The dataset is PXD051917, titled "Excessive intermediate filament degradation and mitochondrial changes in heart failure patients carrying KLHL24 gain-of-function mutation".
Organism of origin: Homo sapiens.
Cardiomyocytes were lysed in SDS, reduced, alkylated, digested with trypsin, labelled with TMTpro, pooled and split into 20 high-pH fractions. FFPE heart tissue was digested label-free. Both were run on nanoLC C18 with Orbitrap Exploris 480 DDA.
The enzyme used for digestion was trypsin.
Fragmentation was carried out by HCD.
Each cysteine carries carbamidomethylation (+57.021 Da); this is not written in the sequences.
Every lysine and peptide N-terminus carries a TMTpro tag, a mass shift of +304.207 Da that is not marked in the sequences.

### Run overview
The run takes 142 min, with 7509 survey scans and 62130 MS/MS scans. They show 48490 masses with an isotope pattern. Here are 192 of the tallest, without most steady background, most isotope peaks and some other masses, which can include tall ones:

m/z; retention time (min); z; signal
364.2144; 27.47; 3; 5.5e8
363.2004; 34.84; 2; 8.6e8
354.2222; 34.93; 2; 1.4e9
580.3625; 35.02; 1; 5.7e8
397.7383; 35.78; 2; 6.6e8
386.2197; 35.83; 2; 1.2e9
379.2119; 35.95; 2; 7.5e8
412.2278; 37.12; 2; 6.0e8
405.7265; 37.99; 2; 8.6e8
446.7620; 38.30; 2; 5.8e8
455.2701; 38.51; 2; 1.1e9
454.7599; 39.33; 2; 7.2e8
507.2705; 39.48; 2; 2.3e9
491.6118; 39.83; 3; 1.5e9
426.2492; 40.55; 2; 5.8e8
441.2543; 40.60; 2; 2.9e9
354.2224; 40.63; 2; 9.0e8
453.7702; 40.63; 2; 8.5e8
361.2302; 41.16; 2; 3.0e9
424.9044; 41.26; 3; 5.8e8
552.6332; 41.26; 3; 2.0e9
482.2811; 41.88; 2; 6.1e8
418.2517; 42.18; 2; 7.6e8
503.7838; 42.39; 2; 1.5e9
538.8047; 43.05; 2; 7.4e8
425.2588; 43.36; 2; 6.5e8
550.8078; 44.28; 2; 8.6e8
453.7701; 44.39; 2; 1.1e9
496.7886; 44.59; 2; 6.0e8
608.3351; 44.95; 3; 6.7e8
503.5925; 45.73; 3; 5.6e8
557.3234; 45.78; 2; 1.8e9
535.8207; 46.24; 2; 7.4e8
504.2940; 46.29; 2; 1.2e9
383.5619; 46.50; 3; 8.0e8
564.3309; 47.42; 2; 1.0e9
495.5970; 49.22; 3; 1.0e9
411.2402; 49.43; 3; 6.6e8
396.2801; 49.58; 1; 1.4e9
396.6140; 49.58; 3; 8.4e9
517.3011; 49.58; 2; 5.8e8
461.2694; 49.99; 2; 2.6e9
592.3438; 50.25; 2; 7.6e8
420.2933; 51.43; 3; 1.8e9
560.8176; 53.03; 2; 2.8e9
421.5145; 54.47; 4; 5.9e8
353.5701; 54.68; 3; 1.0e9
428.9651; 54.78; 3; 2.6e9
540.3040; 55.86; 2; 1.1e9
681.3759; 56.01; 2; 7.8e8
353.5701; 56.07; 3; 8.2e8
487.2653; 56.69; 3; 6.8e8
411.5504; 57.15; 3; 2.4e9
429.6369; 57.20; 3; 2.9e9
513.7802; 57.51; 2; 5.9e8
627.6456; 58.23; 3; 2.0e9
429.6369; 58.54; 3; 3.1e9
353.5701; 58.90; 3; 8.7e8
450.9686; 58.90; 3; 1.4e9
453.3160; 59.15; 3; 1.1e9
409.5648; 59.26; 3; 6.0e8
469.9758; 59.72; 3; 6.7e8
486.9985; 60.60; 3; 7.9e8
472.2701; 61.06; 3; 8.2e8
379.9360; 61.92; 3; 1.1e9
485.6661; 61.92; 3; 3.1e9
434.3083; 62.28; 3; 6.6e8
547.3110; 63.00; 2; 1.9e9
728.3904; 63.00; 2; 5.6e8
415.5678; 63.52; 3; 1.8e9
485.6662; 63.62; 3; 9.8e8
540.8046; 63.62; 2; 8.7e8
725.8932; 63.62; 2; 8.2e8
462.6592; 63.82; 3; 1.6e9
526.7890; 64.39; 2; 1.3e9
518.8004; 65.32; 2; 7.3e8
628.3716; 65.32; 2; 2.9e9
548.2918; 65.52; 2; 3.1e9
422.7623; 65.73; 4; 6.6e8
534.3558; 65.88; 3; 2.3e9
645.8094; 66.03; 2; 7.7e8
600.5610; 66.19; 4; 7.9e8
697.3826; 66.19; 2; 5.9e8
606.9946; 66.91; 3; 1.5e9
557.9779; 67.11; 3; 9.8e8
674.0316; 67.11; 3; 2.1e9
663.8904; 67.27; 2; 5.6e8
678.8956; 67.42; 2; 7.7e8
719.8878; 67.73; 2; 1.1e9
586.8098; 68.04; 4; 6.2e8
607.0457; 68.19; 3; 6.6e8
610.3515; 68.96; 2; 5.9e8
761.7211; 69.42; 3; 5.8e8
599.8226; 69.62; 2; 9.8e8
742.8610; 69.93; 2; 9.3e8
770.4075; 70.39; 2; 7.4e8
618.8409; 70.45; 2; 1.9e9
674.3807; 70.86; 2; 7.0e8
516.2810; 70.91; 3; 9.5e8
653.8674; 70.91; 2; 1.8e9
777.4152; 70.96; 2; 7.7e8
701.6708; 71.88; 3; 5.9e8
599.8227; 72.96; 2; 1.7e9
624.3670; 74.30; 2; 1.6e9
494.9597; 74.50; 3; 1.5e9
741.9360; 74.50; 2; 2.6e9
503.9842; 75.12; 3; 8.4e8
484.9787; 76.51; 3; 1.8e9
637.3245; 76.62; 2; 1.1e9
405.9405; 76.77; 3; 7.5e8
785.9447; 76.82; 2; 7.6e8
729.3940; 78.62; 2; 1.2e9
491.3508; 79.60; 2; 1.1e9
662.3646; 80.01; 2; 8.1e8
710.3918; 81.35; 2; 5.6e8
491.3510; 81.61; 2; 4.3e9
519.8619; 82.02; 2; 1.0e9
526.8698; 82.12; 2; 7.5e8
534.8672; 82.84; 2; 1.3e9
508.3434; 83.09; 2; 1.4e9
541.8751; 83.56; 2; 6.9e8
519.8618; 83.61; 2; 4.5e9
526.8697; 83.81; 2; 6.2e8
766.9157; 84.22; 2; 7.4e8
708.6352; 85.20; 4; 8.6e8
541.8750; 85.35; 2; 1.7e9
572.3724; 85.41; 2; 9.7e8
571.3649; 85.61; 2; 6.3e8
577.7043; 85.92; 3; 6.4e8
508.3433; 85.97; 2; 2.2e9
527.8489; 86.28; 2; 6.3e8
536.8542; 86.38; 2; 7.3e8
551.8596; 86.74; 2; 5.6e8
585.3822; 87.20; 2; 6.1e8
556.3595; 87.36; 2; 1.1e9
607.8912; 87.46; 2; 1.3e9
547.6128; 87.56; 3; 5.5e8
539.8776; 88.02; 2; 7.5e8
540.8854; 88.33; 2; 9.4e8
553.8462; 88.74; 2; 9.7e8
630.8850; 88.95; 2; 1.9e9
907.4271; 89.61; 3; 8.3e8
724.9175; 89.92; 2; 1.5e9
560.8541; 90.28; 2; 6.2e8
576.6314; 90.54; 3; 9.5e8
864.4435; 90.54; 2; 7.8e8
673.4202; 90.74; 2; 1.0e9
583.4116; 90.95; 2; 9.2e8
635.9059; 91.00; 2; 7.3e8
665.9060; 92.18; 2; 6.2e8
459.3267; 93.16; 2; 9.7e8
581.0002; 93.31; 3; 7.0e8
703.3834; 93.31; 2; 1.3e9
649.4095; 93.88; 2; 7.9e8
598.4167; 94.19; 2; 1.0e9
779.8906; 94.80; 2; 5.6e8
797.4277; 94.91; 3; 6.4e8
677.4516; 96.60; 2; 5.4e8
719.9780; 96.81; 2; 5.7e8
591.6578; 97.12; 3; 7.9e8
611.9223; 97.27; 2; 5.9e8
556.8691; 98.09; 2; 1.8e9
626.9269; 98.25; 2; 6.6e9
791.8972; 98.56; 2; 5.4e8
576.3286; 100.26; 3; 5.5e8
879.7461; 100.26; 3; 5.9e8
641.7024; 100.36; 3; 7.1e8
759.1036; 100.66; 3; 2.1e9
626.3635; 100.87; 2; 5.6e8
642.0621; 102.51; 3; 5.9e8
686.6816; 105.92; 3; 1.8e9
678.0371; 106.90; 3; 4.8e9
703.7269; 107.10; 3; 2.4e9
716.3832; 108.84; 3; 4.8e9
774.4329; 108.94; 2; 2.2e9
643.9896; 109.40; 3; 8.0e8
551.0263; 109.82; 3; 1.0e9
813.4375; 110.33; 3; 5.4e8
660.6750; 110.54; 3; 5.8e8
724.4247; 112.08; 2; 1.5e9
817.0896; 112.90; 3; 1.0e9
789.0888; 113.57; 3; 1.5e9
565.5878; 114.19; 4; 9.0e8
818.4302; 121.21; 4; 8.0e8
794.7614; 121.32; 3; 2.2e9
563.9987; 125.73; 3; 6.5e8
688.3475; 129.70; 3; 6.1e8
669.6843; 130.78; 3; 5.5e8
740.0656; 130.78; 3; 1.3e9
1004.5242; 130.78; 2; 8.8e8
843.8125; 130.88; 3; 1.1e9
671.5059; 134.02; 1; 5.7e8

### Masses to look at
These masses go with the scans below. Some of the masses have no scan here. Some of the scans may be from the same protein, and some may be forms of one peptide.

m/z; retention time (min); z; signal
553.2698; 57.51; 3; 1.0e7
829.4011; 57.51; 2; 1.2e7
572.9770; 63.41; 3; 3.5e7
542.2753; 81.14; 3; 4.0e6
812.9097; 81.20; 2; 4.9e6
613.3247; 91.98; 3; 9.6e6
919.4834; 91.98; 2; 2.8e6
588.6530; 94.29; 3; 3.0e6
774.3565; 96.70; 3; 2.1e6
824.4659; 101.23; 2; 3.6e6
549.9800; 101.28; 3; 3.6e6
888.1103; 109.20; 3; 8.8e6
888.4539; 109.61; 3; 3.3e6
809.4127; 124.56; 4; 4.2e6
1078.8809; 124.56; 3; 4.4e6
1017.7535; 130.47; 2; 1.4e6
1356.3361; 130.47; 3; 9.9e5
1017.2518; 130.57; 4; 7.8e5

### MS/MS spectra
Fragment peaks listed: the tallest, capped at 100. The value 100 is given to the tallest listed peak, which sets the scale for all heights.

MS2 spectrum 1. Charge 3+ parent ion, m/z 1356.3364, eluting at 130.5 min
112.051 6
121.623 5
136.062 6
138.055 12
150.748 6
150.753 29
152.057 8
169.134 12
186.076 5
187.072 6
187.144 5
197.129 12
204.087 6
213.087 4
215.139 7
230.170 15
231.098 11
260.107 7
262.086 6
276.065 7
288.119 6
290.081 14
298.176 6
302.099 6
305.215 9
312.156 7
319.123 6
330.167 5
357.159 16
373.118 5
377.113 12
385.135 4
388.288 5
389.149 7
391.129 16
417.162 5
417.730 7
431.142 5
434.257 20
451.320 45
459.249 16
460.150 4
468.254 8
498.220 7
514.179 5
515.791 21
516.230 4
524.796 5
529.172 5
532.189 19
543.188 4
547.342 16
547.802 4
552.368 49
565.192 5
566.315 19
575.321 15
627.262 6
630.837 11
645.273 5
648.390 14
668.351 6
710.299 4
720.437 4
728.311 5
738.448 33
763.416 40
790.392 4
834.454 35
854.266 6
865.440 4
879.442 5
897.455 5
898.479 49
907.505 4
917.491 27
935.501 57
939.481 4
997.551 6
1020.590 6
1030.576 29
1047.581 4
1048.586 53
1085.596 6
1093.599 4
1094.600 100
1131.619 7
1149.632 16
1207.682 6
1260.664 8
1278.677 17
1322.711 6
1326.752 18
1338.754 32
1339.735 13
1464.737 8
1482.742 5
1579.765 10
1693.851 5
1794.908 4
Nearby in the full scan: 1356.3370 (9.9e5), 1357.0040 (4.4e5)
Candidate sequences:
* ELTDATITEGEDLTLVCETSTCDIPVCWTK selected as M+1 0.99
Protein: Obscurin (OBSCN, Q5VST9)
Identified fragments:
169.134,internal PV-CO
187.072,internal DA
187.144,internal LT-CO
197.129,internal PV
213.087,internal TE-H2O
215.139,internal LT
231.098,internal TE
260.107,internal VC
262.086,internal TC
276.065,internal CD
288.119,internal TDA
290.081,internal CE
302.099,internal GED
305.215,whole tag
312.156,internal LTD-H2O
330.167,internal LTD
357.159,internal PVC
373.118,internal CET-H2O
377.113,internal TCD
389.149,internal VCE
391.129,internal CET
417.162,internal TEGE
431.142,internal EGED
434.257,b1
451.320,y1
547.342,b2
547.802,y6 2+
552.368,y2
648.390,b3
720.437,y3-H2O
738.448,y3
763.416,b4
834.454,b5
898.479,y4
907.505,a6
917.491,b6-H2O
935.501,b6
997.551,y5
1020.590,a7
1030.576,b7-H2O
1048.586,b7
1094.600,y6
1131.619,b8-H2O
1149.632,b8
1207.682,y7
1260.664,b9-H2O
1278.677,b9
1322.711,y8
1464.737,b11
1482.742,y9
1579.765,b12

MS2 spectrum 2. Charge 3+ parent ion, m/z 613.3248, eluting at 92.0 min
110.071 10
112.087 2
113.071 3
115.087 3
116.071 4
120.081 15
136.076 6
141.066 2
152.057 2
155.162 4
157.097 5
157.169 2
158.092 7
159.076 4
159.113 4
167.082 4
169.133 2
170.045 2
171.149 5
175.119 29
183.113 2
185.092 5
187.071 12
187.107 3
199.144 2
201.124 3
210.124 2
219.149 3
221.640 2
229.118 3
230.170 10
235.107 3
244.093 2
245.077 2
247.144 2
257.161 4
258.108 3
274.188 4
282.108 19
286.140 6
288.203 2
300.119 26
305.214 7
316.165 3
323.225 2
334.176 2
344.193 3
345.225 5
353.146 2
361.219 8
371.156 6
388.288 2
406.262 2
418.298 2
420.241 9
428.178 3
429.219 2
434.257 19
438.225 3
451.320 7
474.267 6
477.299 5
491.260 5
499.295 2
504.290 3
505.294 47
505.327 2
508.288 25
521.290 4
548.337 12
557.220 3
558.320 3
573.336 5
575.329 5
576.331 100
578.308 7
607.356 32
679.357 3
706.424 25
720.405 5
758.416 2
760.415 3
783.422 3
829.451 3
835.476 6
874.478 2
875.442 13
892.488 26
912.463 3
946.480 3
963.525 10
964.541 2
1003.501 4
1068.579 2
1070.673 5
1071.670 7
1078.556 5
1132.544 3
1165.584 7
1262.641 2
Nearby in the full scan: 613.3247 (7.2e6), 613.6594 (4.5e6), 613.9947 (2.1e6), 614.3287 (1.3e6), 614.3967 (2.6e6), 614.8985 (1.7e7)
Candidate sequences:
* EAAPSDAGEVVFSVR 0.99
Protein: Obscurin (OBSCN, Q5VST9)
Identified fragments:
112.087,imm. R-NH3
120.081,imm. F
157.097,internal PS-CO
158.092,y1-NH3
159.076,internal DA-CO
159.113,internal SV-CO
167.082,internal PS-H2O
171.149,internal VV-CO
175.119,y1
185.092,internal PS
187.071,internal DA
187.107,internal SV
199.144,internal VV
201.124,internal EV-CO
219.149,internal VF-CO
229.118,internal EV
235.107,internal FS
244.093,internal DAG
247.144,internal VF
257.161,y2-NH3
258.108,internal AGE
274.188,y2
282.108,internal PSD-H2O
286.140,internal GEV
300.119,internal PSD
305.214,whole tag
316.165,internal VFS-H2O
334.176,internal VFS
344.193,y3-NH3
361.219,y3
371.156,internal APSD
406.262,a1
428.178,internal PSDAG
434.257,b1
477.299,a2
491.260,y4-NH3
505.294,b2
508.288,y4
548.337,a3
557.220,internal PSDAGE
558.320,b3-H2O
576.331,b3
607.356,y5
706.424,y6
760.415,b5
874.478,y8-H2O
875.442,b6
892.488,y8
946.480,b7
963.525,y9
1003.501,b8
1078.556,y10
1132.544,b9
1165.584,y11
1262.641,y12

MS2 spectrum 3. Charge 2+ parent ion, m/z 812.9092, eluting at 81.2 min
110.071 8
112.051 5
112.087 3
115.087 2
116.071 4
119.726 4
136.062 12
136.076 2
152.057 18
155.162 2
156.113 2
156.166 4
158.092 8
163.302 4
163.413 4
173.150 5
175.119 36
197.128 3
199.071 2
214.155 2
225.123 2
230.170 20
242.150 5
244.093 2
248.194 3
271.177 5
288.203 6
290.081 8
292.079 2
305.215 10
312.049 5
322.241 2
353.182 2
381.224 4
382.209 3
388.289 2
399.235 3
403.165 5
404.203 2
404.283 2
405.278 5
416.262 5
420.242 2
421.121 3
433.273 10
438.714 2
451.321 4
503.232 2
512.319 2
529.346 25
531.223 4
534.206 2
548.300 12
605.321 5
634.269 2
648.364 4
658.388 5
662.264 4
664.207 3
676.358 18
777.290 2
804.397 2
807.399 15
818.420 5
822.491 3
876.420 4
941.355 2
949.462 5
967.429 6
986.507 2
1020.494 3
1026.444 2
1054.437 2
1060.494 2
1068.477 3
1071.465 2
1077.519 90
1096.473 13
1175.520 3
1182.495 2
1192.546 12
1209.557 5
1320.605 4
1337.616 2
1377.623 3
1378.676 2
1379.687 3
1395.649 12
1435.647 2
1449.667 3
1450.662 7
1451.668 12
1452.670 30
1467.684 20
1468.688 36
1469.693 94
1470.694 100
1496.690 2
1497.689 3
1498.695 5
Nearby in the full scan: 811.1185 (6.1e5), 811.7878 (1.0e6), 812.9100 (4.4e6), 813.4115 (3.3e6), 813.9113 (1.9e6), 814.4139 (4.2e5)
Candidate sequences:
* QDGAMCELQIR 0.99
Protein: Obscurin (OBSCN, Q5VST9)
Identified fragments:
112.087,imm. R-NH3
158.092,y1-NH3
175.119,y1
244.093,internal DGA
271.177,y2-NH3
288.203,y2
305.215,whole tag
399.235,y3-NH3
403.165,internal CEL
405.278,a1
416.262,y3
421.121,internal MCE
433.273,b1
512.319,y4-NH3
529.346,y4
531.223,internal CELQ
534.206,internal MCEL
548.300,b2
605.321,b3
648.364,a4
658.388,y5
676.358,b4
804.397,prec-NH3 2+
807.399,b5
818.420,y6
949.462,y7
967.429,b6
1020.494,y8
1060.494,y9-NH3
1068.477,a7
1077.519,y9
1096.473,b7
1175.520,y10-NH3
1192.546,y10
1209.557,b8
1337.616,b9

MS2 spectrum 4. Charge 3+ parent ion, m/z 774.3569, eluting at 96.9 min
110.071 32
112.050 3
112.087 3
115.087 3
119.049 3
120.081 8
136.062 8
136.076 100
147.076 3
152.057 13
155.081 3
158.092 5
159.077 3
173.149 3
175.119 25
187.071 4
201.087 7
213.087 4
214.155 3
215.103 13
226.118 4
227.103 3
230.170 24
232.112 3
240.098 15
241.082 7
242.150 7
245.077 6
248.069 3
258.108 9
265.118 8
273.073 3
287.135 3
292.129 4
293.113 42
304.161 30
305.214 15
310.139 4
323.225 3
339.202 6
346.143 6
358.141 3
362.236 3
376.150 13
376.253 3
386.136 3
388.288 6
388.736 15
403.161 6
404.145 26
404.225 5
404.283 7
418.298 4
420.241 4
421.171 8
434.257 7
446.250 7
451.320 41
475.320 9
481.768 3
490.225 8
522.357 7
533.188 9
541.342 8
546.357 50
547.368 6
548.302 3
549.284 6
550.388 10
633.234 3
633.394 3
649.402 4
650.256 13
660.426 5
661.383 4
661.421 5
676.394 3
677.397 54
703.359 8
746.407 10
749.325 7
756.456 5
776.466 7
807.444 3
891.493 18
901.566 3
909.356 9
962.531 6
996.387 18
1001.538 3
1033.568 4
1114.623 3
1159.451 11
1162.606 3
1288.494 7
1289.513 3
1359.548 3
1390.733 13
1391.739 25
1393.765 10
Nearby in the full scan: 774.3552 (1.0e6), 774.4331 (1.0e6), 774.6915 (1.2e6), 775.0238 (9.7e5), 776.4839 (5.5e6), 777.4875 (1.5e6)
Candidate sequences:
* GLAMVDAAEYSCVCGEER 0.99
Protein: Obscurin (OBSCN, Q5VST9)
Identified fragments:
112.087,imm. R-NH3
136.076,imm. Y
158.092,y1-NH3
175.119,y1
258.108,internal DAA
287.135,y2-NH3
304.161,y2
305.214,whole tag
346.143,internal MVD
362.236,b1
475.320,b2
490.225,y4
546.357,b3
633.234,y5-NH3
649.402,a4
650.256,y5
677.397,b4
749.325,y6
776.466,b5
891.493,b6
909.356,y7
962.531,b7
996.387,y8
1033.568,b8
1159.451,y9
1162.606,b9
1288.494,y10

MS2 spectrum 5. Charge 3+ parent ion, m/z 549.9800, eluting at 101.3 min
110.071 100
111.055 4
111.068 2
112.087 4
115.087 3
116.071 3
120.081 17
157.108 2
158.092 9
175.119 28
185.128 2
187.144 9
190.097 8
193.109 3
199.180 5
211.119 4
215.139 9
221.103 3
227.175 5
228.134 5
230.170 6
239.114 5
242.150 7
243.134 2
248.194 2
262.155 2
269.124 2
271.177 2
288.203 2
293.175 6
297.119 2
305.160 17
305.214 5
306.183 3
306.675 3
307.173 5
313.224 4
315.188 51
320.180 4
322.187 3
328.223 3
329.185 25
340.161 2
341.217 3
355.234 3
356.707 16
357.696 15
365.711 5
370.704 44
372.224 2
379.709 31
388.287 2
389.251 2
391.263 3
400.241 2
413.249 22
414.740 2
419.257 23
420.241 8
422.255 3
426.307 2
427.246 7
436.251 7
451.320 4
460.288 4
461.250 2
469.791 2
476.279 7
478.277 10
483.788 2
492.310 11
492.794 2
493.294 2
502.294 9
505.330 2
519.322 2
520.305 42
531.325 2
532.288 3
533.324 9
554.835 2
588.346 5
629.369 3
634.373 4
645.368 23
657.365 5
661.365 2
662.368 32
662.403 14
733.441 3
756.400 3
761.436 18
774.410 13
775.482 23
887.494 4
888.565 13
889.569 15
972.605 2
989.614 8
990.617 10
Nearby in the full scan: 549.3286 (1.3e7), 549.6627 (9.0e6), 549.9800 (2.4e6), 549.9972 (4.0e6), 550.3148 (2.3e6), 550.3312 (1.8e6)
Candidate sequences:
* DLEVLEGGAATLR 0.99
Protein: Obscurin (OBSCN, Q5VST9)
Identified fragments:
112.087,imm. R-NH3
157.108,y1-H2O
158.092,y1-NH3
175.119,y1
271.177,y2-NH3
288.203,y2
305.214,whole tag
372.224,y3-NH3
389.251,y3
420.241,b1
460.288,y4
505.330,a2
531.325,y5
533.324,b2
588.346,y6
634.373,a3
645.368,y7
662.368,b3
733.441,a4
756.400,y8-H2O
761.436,b4
774.410,y8
887.494,y9

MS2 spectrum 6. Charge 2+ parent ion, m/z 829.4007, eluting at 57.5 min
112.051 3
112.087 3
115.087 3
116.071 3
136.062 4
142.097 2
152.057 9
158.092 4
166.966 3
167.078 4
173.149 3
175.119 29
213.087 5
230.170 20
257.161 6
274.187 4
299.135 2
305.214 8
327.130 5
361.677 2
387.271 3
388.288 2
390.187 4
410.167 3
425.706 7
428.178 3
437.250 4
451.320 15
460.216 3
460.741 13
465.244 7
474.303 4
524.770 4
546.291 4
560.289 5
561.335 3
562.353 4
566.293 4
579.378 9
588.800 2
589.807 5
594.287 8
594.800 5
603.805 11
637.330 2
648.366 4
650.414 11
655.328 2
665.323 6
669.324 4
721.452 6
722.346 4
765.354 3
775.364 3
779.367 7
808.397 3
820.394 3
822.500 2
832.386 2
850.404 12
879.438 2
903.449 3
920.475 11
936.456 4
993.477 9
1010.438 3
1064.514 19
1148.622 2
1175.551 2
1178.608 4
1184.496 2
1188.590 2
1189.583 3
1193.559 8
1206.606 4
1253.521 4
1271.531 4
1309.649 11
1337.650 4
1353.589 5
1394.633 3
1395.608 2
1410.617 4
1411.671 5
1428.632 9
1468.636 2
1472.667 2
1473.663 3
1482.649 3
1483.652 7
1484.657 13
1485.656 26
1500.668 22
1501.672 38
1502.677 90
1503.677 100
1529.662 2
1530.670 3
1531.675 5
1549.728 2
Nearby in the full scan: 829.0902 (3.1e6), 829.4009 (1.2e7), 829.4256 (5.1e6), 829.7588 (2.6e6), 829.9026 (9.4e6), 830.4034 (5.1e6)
Candidate sequences:
* CEAGGACSSSIVR 0.99
Protein: Obscurin (OBSCN, Q5VST9)
Identified fragments:
112.087,imm. R-NH3
158.092,y1-NH3
175.119,y1
257.161,y2-NH3
274.187,y2
305.214,whole tag
387.271,y3
437.250,a1
460.216,y9-NH3 2+
465.244,b1
474.303,y4
561.335,y5
566.293,a2
594.287,b2
637.330,a3
648.366,y6
665.323,b3
722.346,b4
779.367,b5
808.397,y7
820.394,prec-H2O 2+
832.386,b6-H2O
850.404,b6
879.438,y8
936.456,y9
993.477,y10
1010.438,b7
1064.514,y11
1175.551,y12-H2O
1184.496,b9
1193.559,y12
1253.521,b10-H2O
1271.531,b10
Another precursor seems to contribute: ERNTDQASMPDNTAAQK/3 at m/z 829.09, with y1 451.320, y2 579.378, y3 650.414, y4 721.452, y5 822.500, b5 920.475, y8 1148.622, b8 1206.606, b9 1337.650, b11 1549.728

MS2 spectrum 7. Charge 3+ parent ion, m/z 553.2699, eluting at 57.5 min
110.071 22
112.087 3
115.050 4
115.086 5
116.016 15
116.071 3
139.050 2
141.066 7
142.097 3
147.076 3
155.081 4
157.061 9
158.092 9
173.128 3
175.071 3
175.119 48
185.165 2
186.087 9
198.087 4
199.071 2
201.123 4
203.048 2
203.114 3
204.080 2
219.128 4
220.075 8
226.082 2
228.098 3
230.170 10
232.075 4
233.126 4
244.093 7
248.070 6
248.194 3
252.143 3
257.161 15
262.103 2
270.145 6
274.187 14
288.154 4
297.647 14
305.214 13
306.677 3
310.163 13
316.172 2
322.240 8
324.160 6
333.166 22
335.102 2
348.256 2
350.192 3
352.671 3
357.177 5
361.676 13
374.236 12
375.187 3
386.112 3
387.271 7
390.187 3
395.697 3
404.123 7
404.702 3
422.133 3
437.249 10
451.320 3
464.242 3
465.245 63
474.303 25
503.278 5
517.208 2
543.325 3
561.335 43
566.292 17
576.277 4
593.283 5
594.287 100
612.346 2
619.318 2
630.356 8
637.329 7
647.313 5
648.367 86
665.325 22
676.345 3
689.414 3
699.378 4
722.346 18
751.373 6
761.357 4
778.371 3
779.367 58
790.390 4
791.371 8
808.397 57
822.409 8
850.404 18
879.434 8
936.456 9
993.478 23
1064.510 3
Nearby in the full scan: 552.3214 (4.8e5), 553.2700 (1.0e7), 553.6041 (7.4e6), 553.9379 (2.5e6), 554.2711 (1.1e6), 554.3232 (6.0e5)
Same neutral mass as scan 6, at another charge and at about the same time. The peaks in common include scan 6's y4, y5, y6, y7, y8, y9, y10 and y11.
Candidate sequences:
* CEAGGACSSSIVR 0.99
Protein: Obscurin (OBSCN, Q5VST9)
Identified fragments:
112.087,imm. R-NH3
115.050,internal GG
147.076,internal SS-CO
157.061,internal SS-H2O
158.092,y1-NH3
173.128,internal SI-CO
175.071,internal SS
175.119,y1
186.087,internal AGG
201.123,internal SI
204.080,internal AC-CO
220.075,internal CS-CO
232.075,internal AC
244.093,internal SSS-H2O
248.070,internal CS
257.161,y2-NH3
262.103,internal SSS
270.145,internal SSI-H2O
274.187,y2
288.154,internal SSI
305.214,whole tag
316.172,y6-NH3 2+
335.102,internal CSS
375.187,internal SSSI
387.271,y3
395.697,y7-H2O 2+
404.702,y7 2+
422.133,internal CSSS
437.249,a1
465.245,b1
474.303,y4
543.325,y5-H2O
561.335,y5
566.292,a2
576.277,b2-H2O
594.287,b2
630.356,y6-H2O
637.329,a3
647.313,b3-H2O
648.367,y6
665.325,b3
722.346,b4
751.373,a5
761.357,b5-H2O
779.367,b5
790.390,y7-H2O
791.371,y7-NH3
808.397,y7
822.409,a6
850.404,b6
879.434,y8
936.456,y9
993.478,y10
1064.510,y11

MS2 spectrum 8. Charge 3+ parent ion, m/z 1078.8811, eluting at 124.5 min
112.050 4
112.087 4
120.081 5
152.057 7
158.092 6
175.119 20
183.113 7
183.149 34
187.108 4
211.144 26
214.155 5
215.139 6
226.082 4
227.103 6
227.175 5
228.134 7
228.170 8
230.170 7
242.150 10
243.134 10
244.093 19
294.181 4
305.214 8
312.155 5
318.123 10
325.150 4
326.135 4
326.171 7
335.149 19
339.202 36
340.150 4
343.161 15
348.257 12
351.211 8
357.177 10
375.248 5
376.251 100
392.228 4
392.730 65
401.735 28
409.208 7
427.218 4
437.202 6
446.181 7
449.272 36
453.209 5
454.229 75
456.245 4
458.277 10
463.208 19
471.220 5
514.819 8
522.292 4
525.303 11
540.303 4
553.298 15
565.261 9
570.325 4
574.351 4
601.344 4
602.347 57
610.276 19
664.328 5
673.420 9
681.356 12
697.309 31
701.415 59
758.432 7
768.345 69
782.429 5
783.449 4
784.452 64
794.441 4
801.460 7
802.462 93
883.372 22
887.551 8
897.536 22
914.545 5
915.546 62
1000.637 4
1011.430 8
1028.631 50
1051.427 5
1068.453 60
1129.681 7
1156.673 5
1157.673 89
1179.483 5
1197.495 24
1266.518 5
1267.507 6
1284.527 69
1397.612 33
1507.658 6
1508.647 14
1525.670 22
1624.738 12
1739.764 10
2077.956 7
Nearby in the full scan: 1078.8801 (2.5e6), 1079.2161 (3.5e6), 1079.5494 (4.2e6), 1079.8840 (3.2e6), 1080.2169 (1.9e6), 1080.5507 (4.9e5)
Candidate sequences:
* APEVTILEPLQDVQLSEGQDASFQCR 0.99
Protein: Obscurin (OBSCN, Q5VST9)
Identified fragments:
112.087,imm. R-NH3
120.081,imm. F
158.092,y1-NH3
175.119,y1
183.149,internal PL-CO
211.144,internal PL
214.155,internal LQ-CO
215.139,internal TI
227.103,internal PE
227.175,internal IL
228.134,internal VQ
242.150,internal LQ
243.134,internal LE
244.093,internal QD
305.214,whole tag
318.123,y2-NH3
326.171,internal PEV
335.149,y2
339.202,internal PLQ
340.150,y5-H2O 2+
343.161,internal QDV
348.257,a1
357.177,internal LQD
376.251,b1
427.218,internal PEVT
446.181,y3-NH3
454.229,internal PLQD
456.245,internal LQDV
463.208,y3
471.220,internal QDVQ
540.303,internal PEVTI
553.298,internal PLQDV
574.351,a3
602.347,b3
610.276,y4
673.420,a4
681.356,internal PLQDVQ
697.309,y5
701.415,b4
768.345,y6
784.452,b5-H2O
802.462,b5
883.372,y7
887.551,a6
897.536,b6-H2O
915.546,b6
1000.637,a7
1011.430,y8
1028.631,b7
1051.427,y9-NH3
1068.453,y9
1129.681,a8
1157.673,b8
1179.483,y10-H2O
1197.495,y10
1266.518,y11-H2O
1267.507,y11-NH3
1284.527,y11
1397.612,y12
1507.658,y13-H2O
1508.647,y13-NH3
1525.670,y13
1624.738,y14
1739.764,y15
2077.956,y18

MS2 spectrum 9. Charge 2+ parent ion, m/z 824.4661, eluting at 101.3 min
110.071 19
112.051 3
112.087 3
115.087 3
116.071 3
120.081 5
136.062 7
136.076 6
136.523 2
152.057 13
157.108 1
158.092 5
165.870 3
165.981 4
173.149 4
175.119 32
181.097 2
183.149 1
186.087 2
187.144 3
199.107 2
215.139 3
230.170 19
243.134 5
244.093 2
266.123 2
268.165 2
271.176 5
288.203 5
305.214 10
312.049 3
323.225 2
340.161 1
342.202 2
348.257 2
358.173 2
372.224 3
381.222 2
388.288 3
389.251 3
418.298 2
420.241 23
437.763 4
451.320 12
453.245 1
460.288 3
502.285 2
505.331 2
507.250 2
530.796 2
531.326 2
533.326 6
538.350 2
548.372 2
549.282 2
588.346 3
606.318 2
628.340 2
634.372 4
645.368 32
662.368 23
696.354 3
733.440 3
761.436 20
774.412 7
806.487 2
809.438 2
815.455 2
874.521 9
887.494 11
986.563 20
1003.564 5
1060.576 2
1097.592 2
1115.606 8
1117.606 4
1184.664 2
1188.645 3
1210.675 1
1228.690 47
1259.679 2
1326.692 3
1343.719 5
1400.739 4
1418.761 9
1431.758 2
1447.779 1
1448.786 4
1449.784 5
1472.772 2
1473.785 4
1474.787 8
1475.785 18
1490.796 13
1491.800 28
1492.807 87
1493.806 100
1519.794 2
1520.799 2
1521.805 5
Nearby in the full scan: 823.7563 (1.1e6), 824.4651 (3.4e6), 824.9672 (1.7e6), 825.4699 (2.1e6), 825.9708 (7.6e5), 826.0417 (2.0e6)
The same neutral mass as scan 5, at another charge and at about the same time. The peaks in common include scan 5's y2, y3, y4, y5, y6, y7, y8 and y9.
Candidate sequences:
* DLEVLEGGAATLR 0.99
Protein: Obscurin (OBSCN, Q5VST9)
Identified fragments:
112.087,imm. R-NH3
157.108,y1-H2O
158.092,y1-NH3
175.119,y1
186.087,internal GGA
244.093,internal EGG
271.176,y2-NH3
288.203,y2
305.214,whole tag
342.202,internal LEV
372.224,y3-NH3
389.251,y3
420.241,b1
460.288,y4
505.331,a2
531.326,y5
533.326,b2
588.346,y6
628.340,y7-NH3
634.372,a3
645.368,y7
662.368,b3
733.440,a4
761.436,b4
774.412,y8
815.455,prec-H2O 2+
874.521,b5
887.494,y9
986.563,y10
1003.564,b6
1060.576,b7
1097.592,y11-H2O
1115.606,y11
1117.606,b8
1188.645,b9
1210.675,y12-H2O
1228.690,y12
1259.679,b10

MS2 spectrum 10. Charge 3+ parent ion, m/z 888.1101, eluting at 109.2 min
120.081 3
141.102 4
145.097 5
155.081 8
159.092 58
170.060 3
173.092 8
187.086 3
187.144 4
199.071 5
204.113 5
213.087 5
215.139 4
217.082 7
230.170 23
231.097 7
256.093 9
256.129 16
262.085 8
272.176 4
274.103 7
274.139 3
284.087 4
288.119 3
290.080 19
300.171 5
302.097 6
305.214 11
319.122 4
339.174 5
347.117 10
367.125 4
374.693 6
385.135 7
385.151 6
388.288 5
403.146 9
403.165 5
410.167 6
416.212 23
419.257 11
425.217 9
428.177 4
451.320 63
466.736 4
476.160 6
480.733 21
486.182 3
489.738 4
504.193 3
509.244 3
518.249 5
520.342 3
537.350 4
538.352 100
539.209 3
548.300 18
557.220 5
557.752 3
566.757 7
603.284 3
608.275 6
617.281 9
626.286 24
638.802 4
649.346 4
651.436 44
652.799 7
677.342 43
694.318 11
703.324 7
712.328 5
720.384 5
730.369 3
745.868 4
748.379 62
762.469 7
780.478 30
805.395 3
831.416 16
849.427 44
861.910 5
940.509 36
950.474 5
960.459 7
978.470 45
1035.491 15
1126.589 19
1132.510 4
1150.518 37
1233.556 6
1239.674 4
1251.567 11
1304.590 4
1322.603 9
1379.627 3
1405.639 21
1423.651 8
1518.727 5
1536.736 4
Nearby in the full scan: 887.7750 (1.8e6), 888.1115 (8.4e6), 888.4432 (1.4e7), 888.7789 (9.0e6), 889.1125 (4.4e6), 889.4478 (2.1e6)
Candidate sequences:
* NEEATEGDTATLWCELSK 0.99
Protein: Obscurin (OBSCN, Q5VST9)
Identified fragments:
145.097,internal AT-CO
155.081,internal AT-H2O
159.092,imm. W
173.092,internal AT
187.144,internal TL-CO
199.071,internal DT-H2O
213.087,internal TE-H2O
215.139,internal TL
217.082,internal DT
231.097,internal TE
256.093,internal GDT-H2O
256.129,internal TAT-H2O
262.085,internal CE-CO
272.176,internal LW-CO
274.103,internal GDT
274.139,internal TAT
284.087,internal EGD-H2O
288.119,internal TEG
290.080,internal CE
300.171,internal LW
302.097,internal EGD
305.214,whole tag
319.122,internal WC-CO
347.117,internal WC
385.151,internal CEL-H2O
403.146,internal TEGD
403.165,internal CEL
419.257,b1
451.320,y1
476.160,internal WCE
520.342,y2-H2O
538.352,y2
548.300,b2
649.346,a3
651.436,y3
677.342,b3
720.384,a4
730.369,b4-H2O
748.379,b4
762.469,y4-H2O
780.478,y4
831.416,b5-H2O
849.427,b5
940.509,y5
950.474,a6
960.459,b6-H2O
978.470,b6
1035.491,b7
1126.589,y6
1132.510,b8-H2O
1150.518,b8
1233.556,b9-H2O
1239.674,y7
1251.567,b9
1304.590,b10-H2O
1322.603,b10
1405.639,b11-H2O
1423.651,b11
1518.727,b12-H2O
1536.736,b12

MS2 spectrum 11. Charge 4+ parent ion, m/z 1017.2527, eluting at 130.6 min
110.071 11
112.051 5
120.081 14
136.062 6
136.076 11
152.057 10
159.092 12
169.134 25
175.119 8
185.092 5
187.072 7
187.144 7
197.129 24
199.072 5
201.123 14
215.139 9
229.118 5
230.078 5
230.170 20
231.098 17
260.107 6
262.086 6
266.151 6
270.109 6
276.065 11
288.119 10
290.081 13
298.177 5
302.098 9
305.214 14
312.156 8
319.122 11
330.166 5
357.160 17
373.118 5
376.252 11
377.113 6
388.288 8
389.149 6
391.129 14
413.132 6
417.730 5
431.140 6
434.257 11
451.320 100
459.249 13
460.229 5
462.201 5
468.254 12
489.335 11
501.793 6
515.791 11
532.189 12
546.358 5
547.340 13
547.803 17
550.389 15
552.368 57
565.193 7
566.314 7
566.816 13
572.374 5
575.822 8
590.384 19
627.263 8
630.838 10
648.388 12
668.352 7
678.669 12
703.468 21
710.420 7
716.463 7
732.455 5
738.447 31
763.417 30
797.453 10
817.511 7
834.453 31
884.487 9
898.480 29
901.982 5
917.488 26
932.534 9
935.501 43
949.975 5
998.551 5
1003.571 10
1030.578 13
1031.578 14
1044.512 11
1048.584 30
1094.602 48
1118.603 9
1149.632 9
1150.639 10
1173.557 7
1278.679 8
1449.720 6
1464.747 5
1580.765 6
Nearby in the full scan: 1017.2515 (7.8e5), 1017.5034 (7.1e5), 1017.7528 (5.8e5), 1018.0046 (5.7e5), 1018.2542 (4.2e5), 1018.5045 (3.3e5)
Candidate sequences:
* ELTDATITEGEDLTLVCETSTCDIPVCWTK 0.99
Protein: Obscurin (OBSCN, Q5VST9)
Identified fragments:
159.092,imm. W
169.134,internal PV-CO
187.072,internal DA
187.144,internal LT-CO
197.129,internal PV
201.123,internal DL-CO
215.139,internal LT
229.118,internal DL
231.098,internal TE
260.107,internal VC
262.086,internal TC
270.109,internal TDA-H2O
276.065,internal CD
288.119,internal TDA
290.081,internal CE
302.098,internal GED
305.214,whole tag
312.156,internal LTD-H2O
330.166,internal LTD
357.160,internal PVC
373.118,internal CET-H2O
377.113,internal TCD
389.149,internal VCE
391.129,internal CET
431.140,internal EGED
434.257,b1
451.320,y1
547.340,b2
547.803,y6 2+
552.368,y2
648.388,b3
738.447,y3
763.417,b4
834.453,b5
898.480,y4
917.488,b6-H2O
935.501,b6
1030.578,b7-H2O
1031.578,b7-H2O 13C
1048.584,b7
1094.602,y6
1149.632,b8
1150.639,b8 13C
1278.679,b9
1464.747,b11
Another precursor seems to contribute: ALTINDADDTDAGTYTVTVENANNLECSSCVK/4 at m/z 1018.24, with b2 489.335, y2 550.389, b3 590.384, b4 703.468, y3 710.420, y4 797.453, b5 817.511, y5 884.487, b6 932.534, b7 1003.571, y6 1044.512, b8 1118.603, y7 1173.557

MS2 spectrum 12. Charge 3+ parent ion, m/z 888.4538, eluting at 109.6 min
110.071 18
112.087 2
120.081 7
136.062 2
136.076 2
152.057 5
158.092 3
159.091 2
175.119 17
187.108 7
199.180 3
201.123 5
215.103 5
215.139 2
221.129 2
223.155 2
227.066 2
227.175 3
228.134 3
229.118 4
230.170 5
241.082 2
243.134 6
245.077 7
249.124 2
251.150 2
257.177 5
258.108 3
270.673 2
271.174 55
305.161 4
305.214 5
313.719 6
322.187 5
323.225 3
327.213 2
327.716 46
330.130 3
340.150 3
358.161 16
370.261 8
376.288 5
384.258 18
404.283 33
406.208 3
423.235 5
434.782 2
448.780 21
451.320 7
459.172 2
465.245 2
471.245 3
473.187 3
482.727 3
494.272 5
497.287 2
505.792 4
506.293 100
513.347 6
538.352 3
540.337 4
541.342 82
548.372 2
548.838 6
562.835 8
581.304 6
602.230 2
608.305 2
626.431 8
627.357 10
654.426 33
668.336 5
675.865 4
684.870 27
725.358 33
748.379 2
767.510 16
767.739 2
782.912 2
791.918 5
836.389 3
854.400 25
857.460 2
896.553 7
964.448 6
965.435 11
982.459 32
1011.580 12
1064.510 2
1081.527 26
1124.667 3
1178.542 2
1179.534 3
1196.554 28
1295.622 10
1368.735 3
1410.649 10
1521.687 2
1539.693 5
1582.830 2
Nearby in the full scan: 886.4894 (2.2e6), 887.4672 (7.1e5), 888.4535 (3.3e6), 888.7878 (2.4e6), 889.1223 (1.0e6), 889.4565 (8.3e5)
Candidate sequences:
* VHIIEDLEDVDVQEGSSATFR 0.99
Protein: Obscurin (OBSCN, Q5VST9)
Identified fragments:
110.071,imm. H
112.087,imm. R-NH3
120.081,imm. F
158.092,y1-NH3
175.119,y1
187.108,internal DV-CO
199.180,internal II-CO
201.123,internal DL-CO
215.103,internal DV
215.139,internal IE-CO
221.129,internal TF-CO
223.155,internal HI-CO
227.066,internal ED-H2O
227.175,internal II
228.134,internal VQ
229.118,internal DL
243.134,internal IE
245.077,internal ED
249.124,internal TF
251.150,internal HI
258.108,internal QE
271.174,b2 2+
305.161,y2-NH3
305.214,whole tag
322.187,y2
327.716,b3 2+
330.130,internal DVD
340.150,internal IED-H2O
358.161,internal IED
376.288,a1
384.258,b4 2+
404.283,b1
406.208,y3-NH3
423.235,y3
448.780,b5 2+
459.172,internal EDVD
471.245,internal IIED
473.187,internal DLED
482.727,y9-H2O 2+
494.272,y4
497.287,b6-H2O 2+
506.293,b6 2+
513.347,a2
541.342,b2
562.835,b7 2+
581.304,y5
626.431,a3
627.357,b8 2+
654.426,b3
668.336,y6
675.865,b9-H2O 2+
684.870,b9 2+
725.358,y7
767.510,b4
782.912,b11-H2O 2+
791.918,b11 2+
836.389,y8-H2O
854.400,y8
896.553,b5
964.448,y9-H2O
965.435,y9-NH3
982.459,y9
1011.580,b6
1064.510,y10-NH3
1081.527,y10
1124.667,b7
1178.542,y11-H2O
1179.534,y11-NH3
1196.554,y11
1295.622,y12
1368.735,b9
1410.649,y13
1521.687,y14-H2O
1539.693,y14
1582.830,b11

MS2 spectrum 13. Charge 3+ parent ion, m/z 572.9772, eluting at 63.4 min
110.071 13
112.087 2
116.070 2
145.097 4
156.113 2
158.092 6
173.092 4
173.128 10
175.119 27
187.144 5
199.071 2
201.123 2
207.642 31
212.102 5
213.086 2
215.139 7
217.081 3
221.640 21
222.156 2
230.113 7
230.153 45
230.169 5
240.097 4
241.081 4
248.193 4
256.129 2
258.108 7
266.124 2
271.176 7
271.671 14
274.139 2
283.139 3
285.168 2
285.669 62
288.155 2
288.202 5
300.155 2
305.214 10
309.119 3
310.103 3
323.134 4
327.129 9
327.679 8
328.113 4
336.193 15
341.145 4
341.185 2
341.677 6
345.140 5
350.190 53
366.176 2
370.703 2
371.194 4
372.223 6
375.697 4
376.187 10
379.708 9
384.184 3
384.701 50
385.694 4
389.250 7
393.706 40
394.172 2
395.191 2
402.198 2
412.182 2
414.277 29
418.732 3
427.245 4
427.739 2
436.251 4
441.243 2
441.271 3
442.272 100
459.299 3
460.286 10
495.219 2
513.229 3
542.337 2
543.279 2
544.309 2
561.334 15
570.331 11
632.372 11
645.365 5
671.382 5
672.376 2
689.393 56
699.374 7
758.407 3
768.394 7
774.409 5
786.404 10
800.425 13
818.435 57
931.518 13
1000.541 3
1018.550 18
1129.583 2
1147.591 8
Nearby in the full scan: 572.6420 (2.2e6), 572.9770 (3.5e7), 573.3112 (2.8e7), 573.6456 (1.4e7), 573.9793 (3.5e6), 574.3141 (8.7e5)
Candidate sequences:
* HQESIEGATATLR 0.99
Protein: Obscurin (OBSCN, Q5VST9)
Identified fragments:
110.071,imm. H
112.087,imm. R-NH3
145.097,internal AT-CO
158.092,y1-NH3
173.092,internal AT
173.128,internal SI-CO
175.119,y1
187.144,internal TL-CO
199.071,internal ES-H2O
201.123,internal SI
212.102,internal GAT-H2O
215.139,internal TL
217.081,internal ES
221.640,b1 2+
230.113,internal GAT
240.097,internal QE-H2O
256.129,internal TAT-H2O
258.108,internal QE
271.176,y2-NH3
274.139,internal TAT
285.669,b2 2+
288.202,y2
300.155,internal IEG
305.214,whole tag
327.129,internal QES-H2O
336.193,y7-H2O 2+
341.185,b3-H2O 2+
341.677,b3-NH3 2+
345.140,internal QES
350.190,b3 2+
371.194,internal IEGA
372.223,y3-NH3
384.701,b4-H2O 2+
389.250,y3
393.706,b4 2+
414.277,a1
441.243,b5-H2O 2+
442.272,b1
460.286,y4
542.337,a2
543.279,b7 2+
544.309,y5-NH3
561.334,y5
570.331,b2
632.372,y6
671.382,a3
689.393,y7
699.374,b3
758.407,a4
768.394,b4-H2O
786.404,b4
800.425,y8-H2O
818.435,y8
931.518,y9
1000.541,y10-H2O
1018.550,y10
1129.583,y11-H2O
1147.591,y11

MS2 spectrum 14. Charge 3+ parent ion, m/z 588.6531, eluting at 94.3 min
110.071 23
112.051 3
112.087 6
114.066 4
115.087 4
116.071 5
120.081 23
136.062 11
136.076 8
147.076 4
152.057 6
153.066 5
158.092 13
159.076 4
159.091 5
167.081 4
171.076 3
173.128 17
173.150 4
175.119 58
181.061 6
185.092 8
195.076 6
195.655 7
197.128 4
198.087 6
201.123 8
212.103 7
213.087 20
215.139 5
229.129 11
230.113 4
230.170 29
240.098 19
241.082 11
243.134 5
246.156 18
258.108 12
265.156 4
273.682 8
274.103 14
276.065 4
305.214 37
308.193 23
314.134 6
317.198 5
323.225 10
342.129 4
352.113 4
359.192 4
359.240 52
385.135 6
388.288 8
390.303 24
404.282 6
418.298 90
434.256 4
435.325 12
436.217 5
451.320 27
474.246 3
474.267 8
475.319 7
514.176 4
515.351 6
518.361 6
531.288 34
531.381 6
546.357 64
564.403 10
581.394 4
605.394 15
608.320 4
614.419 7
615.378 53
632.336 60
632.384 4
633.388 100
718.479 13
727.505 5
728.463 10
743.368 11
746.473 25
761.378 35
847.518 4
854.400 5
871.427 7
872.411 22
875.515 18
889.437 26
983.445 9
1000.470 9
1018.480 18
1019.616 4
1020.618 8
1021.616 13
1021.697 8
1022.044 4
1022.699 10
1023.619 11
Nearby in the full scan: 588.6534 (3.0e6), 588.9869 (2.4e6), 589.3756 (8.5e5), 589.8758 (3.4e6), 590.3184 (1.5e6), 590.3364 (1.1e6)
Candidate sequences:
* LQSLEQETGDIAR 0.99
Protein: Obscurin (OBSCN, Q5VST9)
Identified fragments:
112.087,imm. R-NH3
158.092,y1-NH3
159.076,internal TG
173.128,internal SL-CO
175.119,y1
201.123,internal SL
215.139,internal LE-CO
229.129,y2-NH3
230.113,internal EQ-CO
240.098,internal EQ-H2O
243.134,internal LE
246.156,y2
258.108,internal EQ
274.103,internal TGD
305.214,whole tag
359.240,y3
390.303,a1
418.298,b1
436.217,y8-H2O 2+
474.267,y4
518.361,a2
531.288,y5
546.357,b2
605.394,a3
615.378,b3-H2O
632.336,y6
633.388,b3
718.479,a4
728.463,b4-H2O
743.368,y7-H2O
746.473,b4
761.378,y7
847.518,a5
871.427,y8-H2O
872.411,y8-NH3
875.515,b5
889.437,y8
1000.470,y9-H2O
1018.480,y9

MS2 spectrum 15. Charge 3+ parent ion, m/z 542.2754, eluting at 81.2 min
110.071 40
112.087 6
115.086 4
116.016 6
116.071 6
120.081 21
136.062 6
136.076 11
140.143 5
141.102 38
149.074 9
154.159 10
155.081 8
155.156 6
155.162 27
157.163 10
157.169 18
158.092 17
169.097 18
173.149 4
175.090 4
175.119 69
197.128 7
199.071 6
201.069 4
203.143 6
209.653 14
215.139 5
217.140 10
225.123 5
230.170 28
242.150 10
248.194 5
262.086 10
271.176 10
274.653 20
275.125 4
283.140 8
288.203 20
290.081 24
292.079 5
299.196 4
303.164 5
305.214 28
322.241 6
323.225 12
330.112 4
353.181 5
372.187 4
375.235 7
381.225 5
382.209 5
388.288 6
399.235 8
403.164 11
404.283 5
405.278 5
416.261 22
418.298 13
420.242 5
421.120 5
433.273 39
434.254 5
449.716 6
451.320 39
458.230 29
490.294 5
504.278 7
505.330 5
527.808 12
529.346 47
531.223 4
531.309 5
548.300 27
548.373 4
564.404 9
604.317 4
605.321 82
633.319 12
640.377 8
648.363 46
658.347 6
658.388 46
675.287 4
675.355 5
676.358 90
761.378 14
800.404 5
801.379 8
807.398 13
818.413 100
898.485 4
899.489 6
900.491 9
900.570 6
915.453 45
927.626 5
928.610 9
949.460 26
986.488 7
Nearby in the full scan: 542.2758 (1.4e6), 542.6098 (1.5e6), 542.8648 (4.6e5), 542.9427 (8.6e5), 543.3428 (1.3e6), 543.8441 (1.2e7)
Same neutral mass as scan 3, at another charge and at about the same time. Recurring here: scan 3's b5, y1, y2, y3, y4, y5, y6 and y7.
Candidate sequences:
* QDGAMCELQIR 0.99
Protein: Obscurin (OBSCN, Q5VST9)
Identified fragments:
112.087,imm. R-NH3
158.092,y1-NH3
175.119,y1
242.150,internal LQ
262.086,internal CE-CO
271.176,y2-NH3
288.203,y2
290.081,internal CE
292.079,internal MC
305.214,whole tag
399.235,y3-NH3
403.164,internal CEL
405.278,a1
416.261,y3
421.120,internal MCE
433.273,b1
529.346,y4
531.223,internal CELQ
548.300,b2
605.321,b3
640.377,y5-H2O
648.363,a4
658.347,b4-H2O
658.388,y5
676.358,b4
800.404,y6-H2O
807.398,b5
818.413,y6
949.460,y7

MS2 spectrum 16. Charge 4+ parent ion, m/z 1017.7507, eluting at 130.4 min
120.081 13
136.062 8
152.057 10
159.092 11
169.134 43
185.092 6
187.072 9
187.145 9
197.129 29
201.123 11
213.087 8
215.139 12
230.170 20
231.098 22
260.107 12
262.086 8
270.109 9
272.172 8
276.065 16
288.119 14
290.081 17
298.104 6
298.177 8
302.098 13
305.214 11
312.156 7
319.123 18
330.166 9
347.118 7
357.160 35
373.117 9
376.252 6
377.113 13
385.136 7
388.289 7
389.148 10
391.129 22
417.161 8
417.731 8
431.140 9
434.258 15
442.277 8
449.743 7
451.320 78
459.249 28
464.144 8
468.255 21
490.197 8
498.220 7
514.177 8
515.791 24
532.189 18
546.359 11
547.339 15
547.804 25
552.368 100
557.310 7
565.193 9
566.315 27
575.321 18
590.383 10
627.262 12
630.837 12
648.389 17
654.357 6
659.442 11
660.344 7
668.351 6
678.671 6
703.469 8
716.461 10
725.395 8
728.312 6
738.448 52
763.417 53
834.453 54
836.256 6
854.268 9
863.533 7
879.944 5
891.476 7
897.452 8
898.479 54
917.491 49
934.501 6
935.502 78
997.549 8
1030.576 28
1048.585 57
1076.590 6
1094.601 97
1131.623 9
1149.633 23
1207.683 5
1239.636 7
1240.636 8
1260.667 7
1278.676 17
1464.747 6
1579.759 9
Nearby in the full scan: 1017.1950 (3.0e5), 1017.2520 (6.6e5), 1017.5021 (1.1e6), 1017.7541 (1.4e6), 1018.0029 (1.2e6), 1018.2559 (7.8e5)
Candidate sequences:
* ELTDATITEGEDLTLVCETSTCDIPVCWTK selected as M+2 0.99
Protein: Obscurin (OBSCN, Q5VST9)
Identified fragments:
159.092,imm. W
169.134,internal PV-CO
187.072,internal DA
187.145,internal LT-CO
197.129,internal PV
213.087,internal TE-H2O
215.139,internal LT
231.098,internal TE
260.107,internal VC
262.086,internal TC
270.109,internal TDA-H2O
276.065,internal CD
288.119,internal TDA
290.081,internal CE
302.098,internal GED
305.214,whole tag
312.156,internal LTD-H2O
319.123,internal CW-CO
330.166,internal LTD
347.118,internal CW
357.160,internal PVC
373.117,internal CET-H2O
377.113,internal TCD
389.148,internal VCE
391.129,internal CET
417.161,internal TEGE
431.140,internal EGED
434.258,b1
449.743,y4 2+
451.320,y1
464.144,internal STCD
490.197,internal VCET
547.339,b2
547.804,y6 2+
552.368,y2
648.389,b3
738.448,y3
763.417,b4
834.453,b5
898.479,y4
917.491,b6-H2O
935.502,b6
997.549,y5
1030.576,b7-H2O
1048.585,b7
1076.590,y6-H2O
1094.601,y6
1131.623,b8-H2O
1149.633,b8
1207.683,y7
1260.667,b9-H2O
1278.676,b9
1464.747,b11
1579.759,b12

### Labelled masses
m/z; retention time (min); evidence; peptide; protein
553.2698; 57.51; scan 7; CEAGGACSSSIVR; OBSCN
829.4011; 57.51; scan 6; CEAGGACSSSIVR; OBSCN
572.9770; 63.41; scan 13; HQESIEGATATLR; OBSCN
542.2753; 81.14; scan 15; QDGAMCELQIR; OBSCN
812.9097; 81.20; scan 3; QDGAMCELQIR; OBSCN
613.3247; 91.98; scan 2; EAAPSDAGEVVFSVR; OBSCN
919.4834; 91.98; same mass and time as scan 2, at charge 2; EAAPSDAGEVVFSVR; OBSCN
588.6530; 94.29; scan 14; LQSLEQETGDIAR; OBSCN
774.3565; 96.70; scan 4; GLAMVDAAEYSCVCGEER; OBSCN
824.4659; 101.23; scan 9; DLEVLEGGAATLR; OBSCN
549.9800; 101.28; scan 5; DLEVLEGGAATLR; OBSCN
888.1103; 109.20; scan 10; NEEATEGDTATLWCELSK; OBSCN
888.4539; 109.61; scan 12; VHIIEDLEDVDVQEGSSATFR; OBSCN
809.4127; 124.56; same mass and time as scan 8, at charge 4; APEVTILEPLQDVQLSEGQDASFQCR; OBSCN
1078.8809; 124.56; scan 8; APEVTILEPLQDVQLSEGQDASFQCR; OBSCN
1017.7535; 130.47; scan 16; ELTDATITEGEDLTLVCETSTCDIPVCWTK selected as M+2; OBSCN
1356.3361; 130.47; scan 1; ELTDATITEGEDLTLVCETSTCDIPVCWTK selected as M+1; OBSCN
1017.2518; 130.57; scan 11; ELTDATITEGEDLTLVCETSTCDIPVCWTK; OBSCN

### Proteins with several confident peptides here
- Scans 1, 2, 3, 4, 5, 6, 7, 8, 9, 10, 11, 12, 13, 14, 15 and 16: 11 peptides of Obscurin (OBSCN, Q5VST9). These scans cover residues 2798-2812, 3005-3025, 3101-3130, 3167-3179, 3193-3205, 3322-3350, 3370-3382, 3722-3739, 4074-4086 and 4247-4272 of its 7968 residues.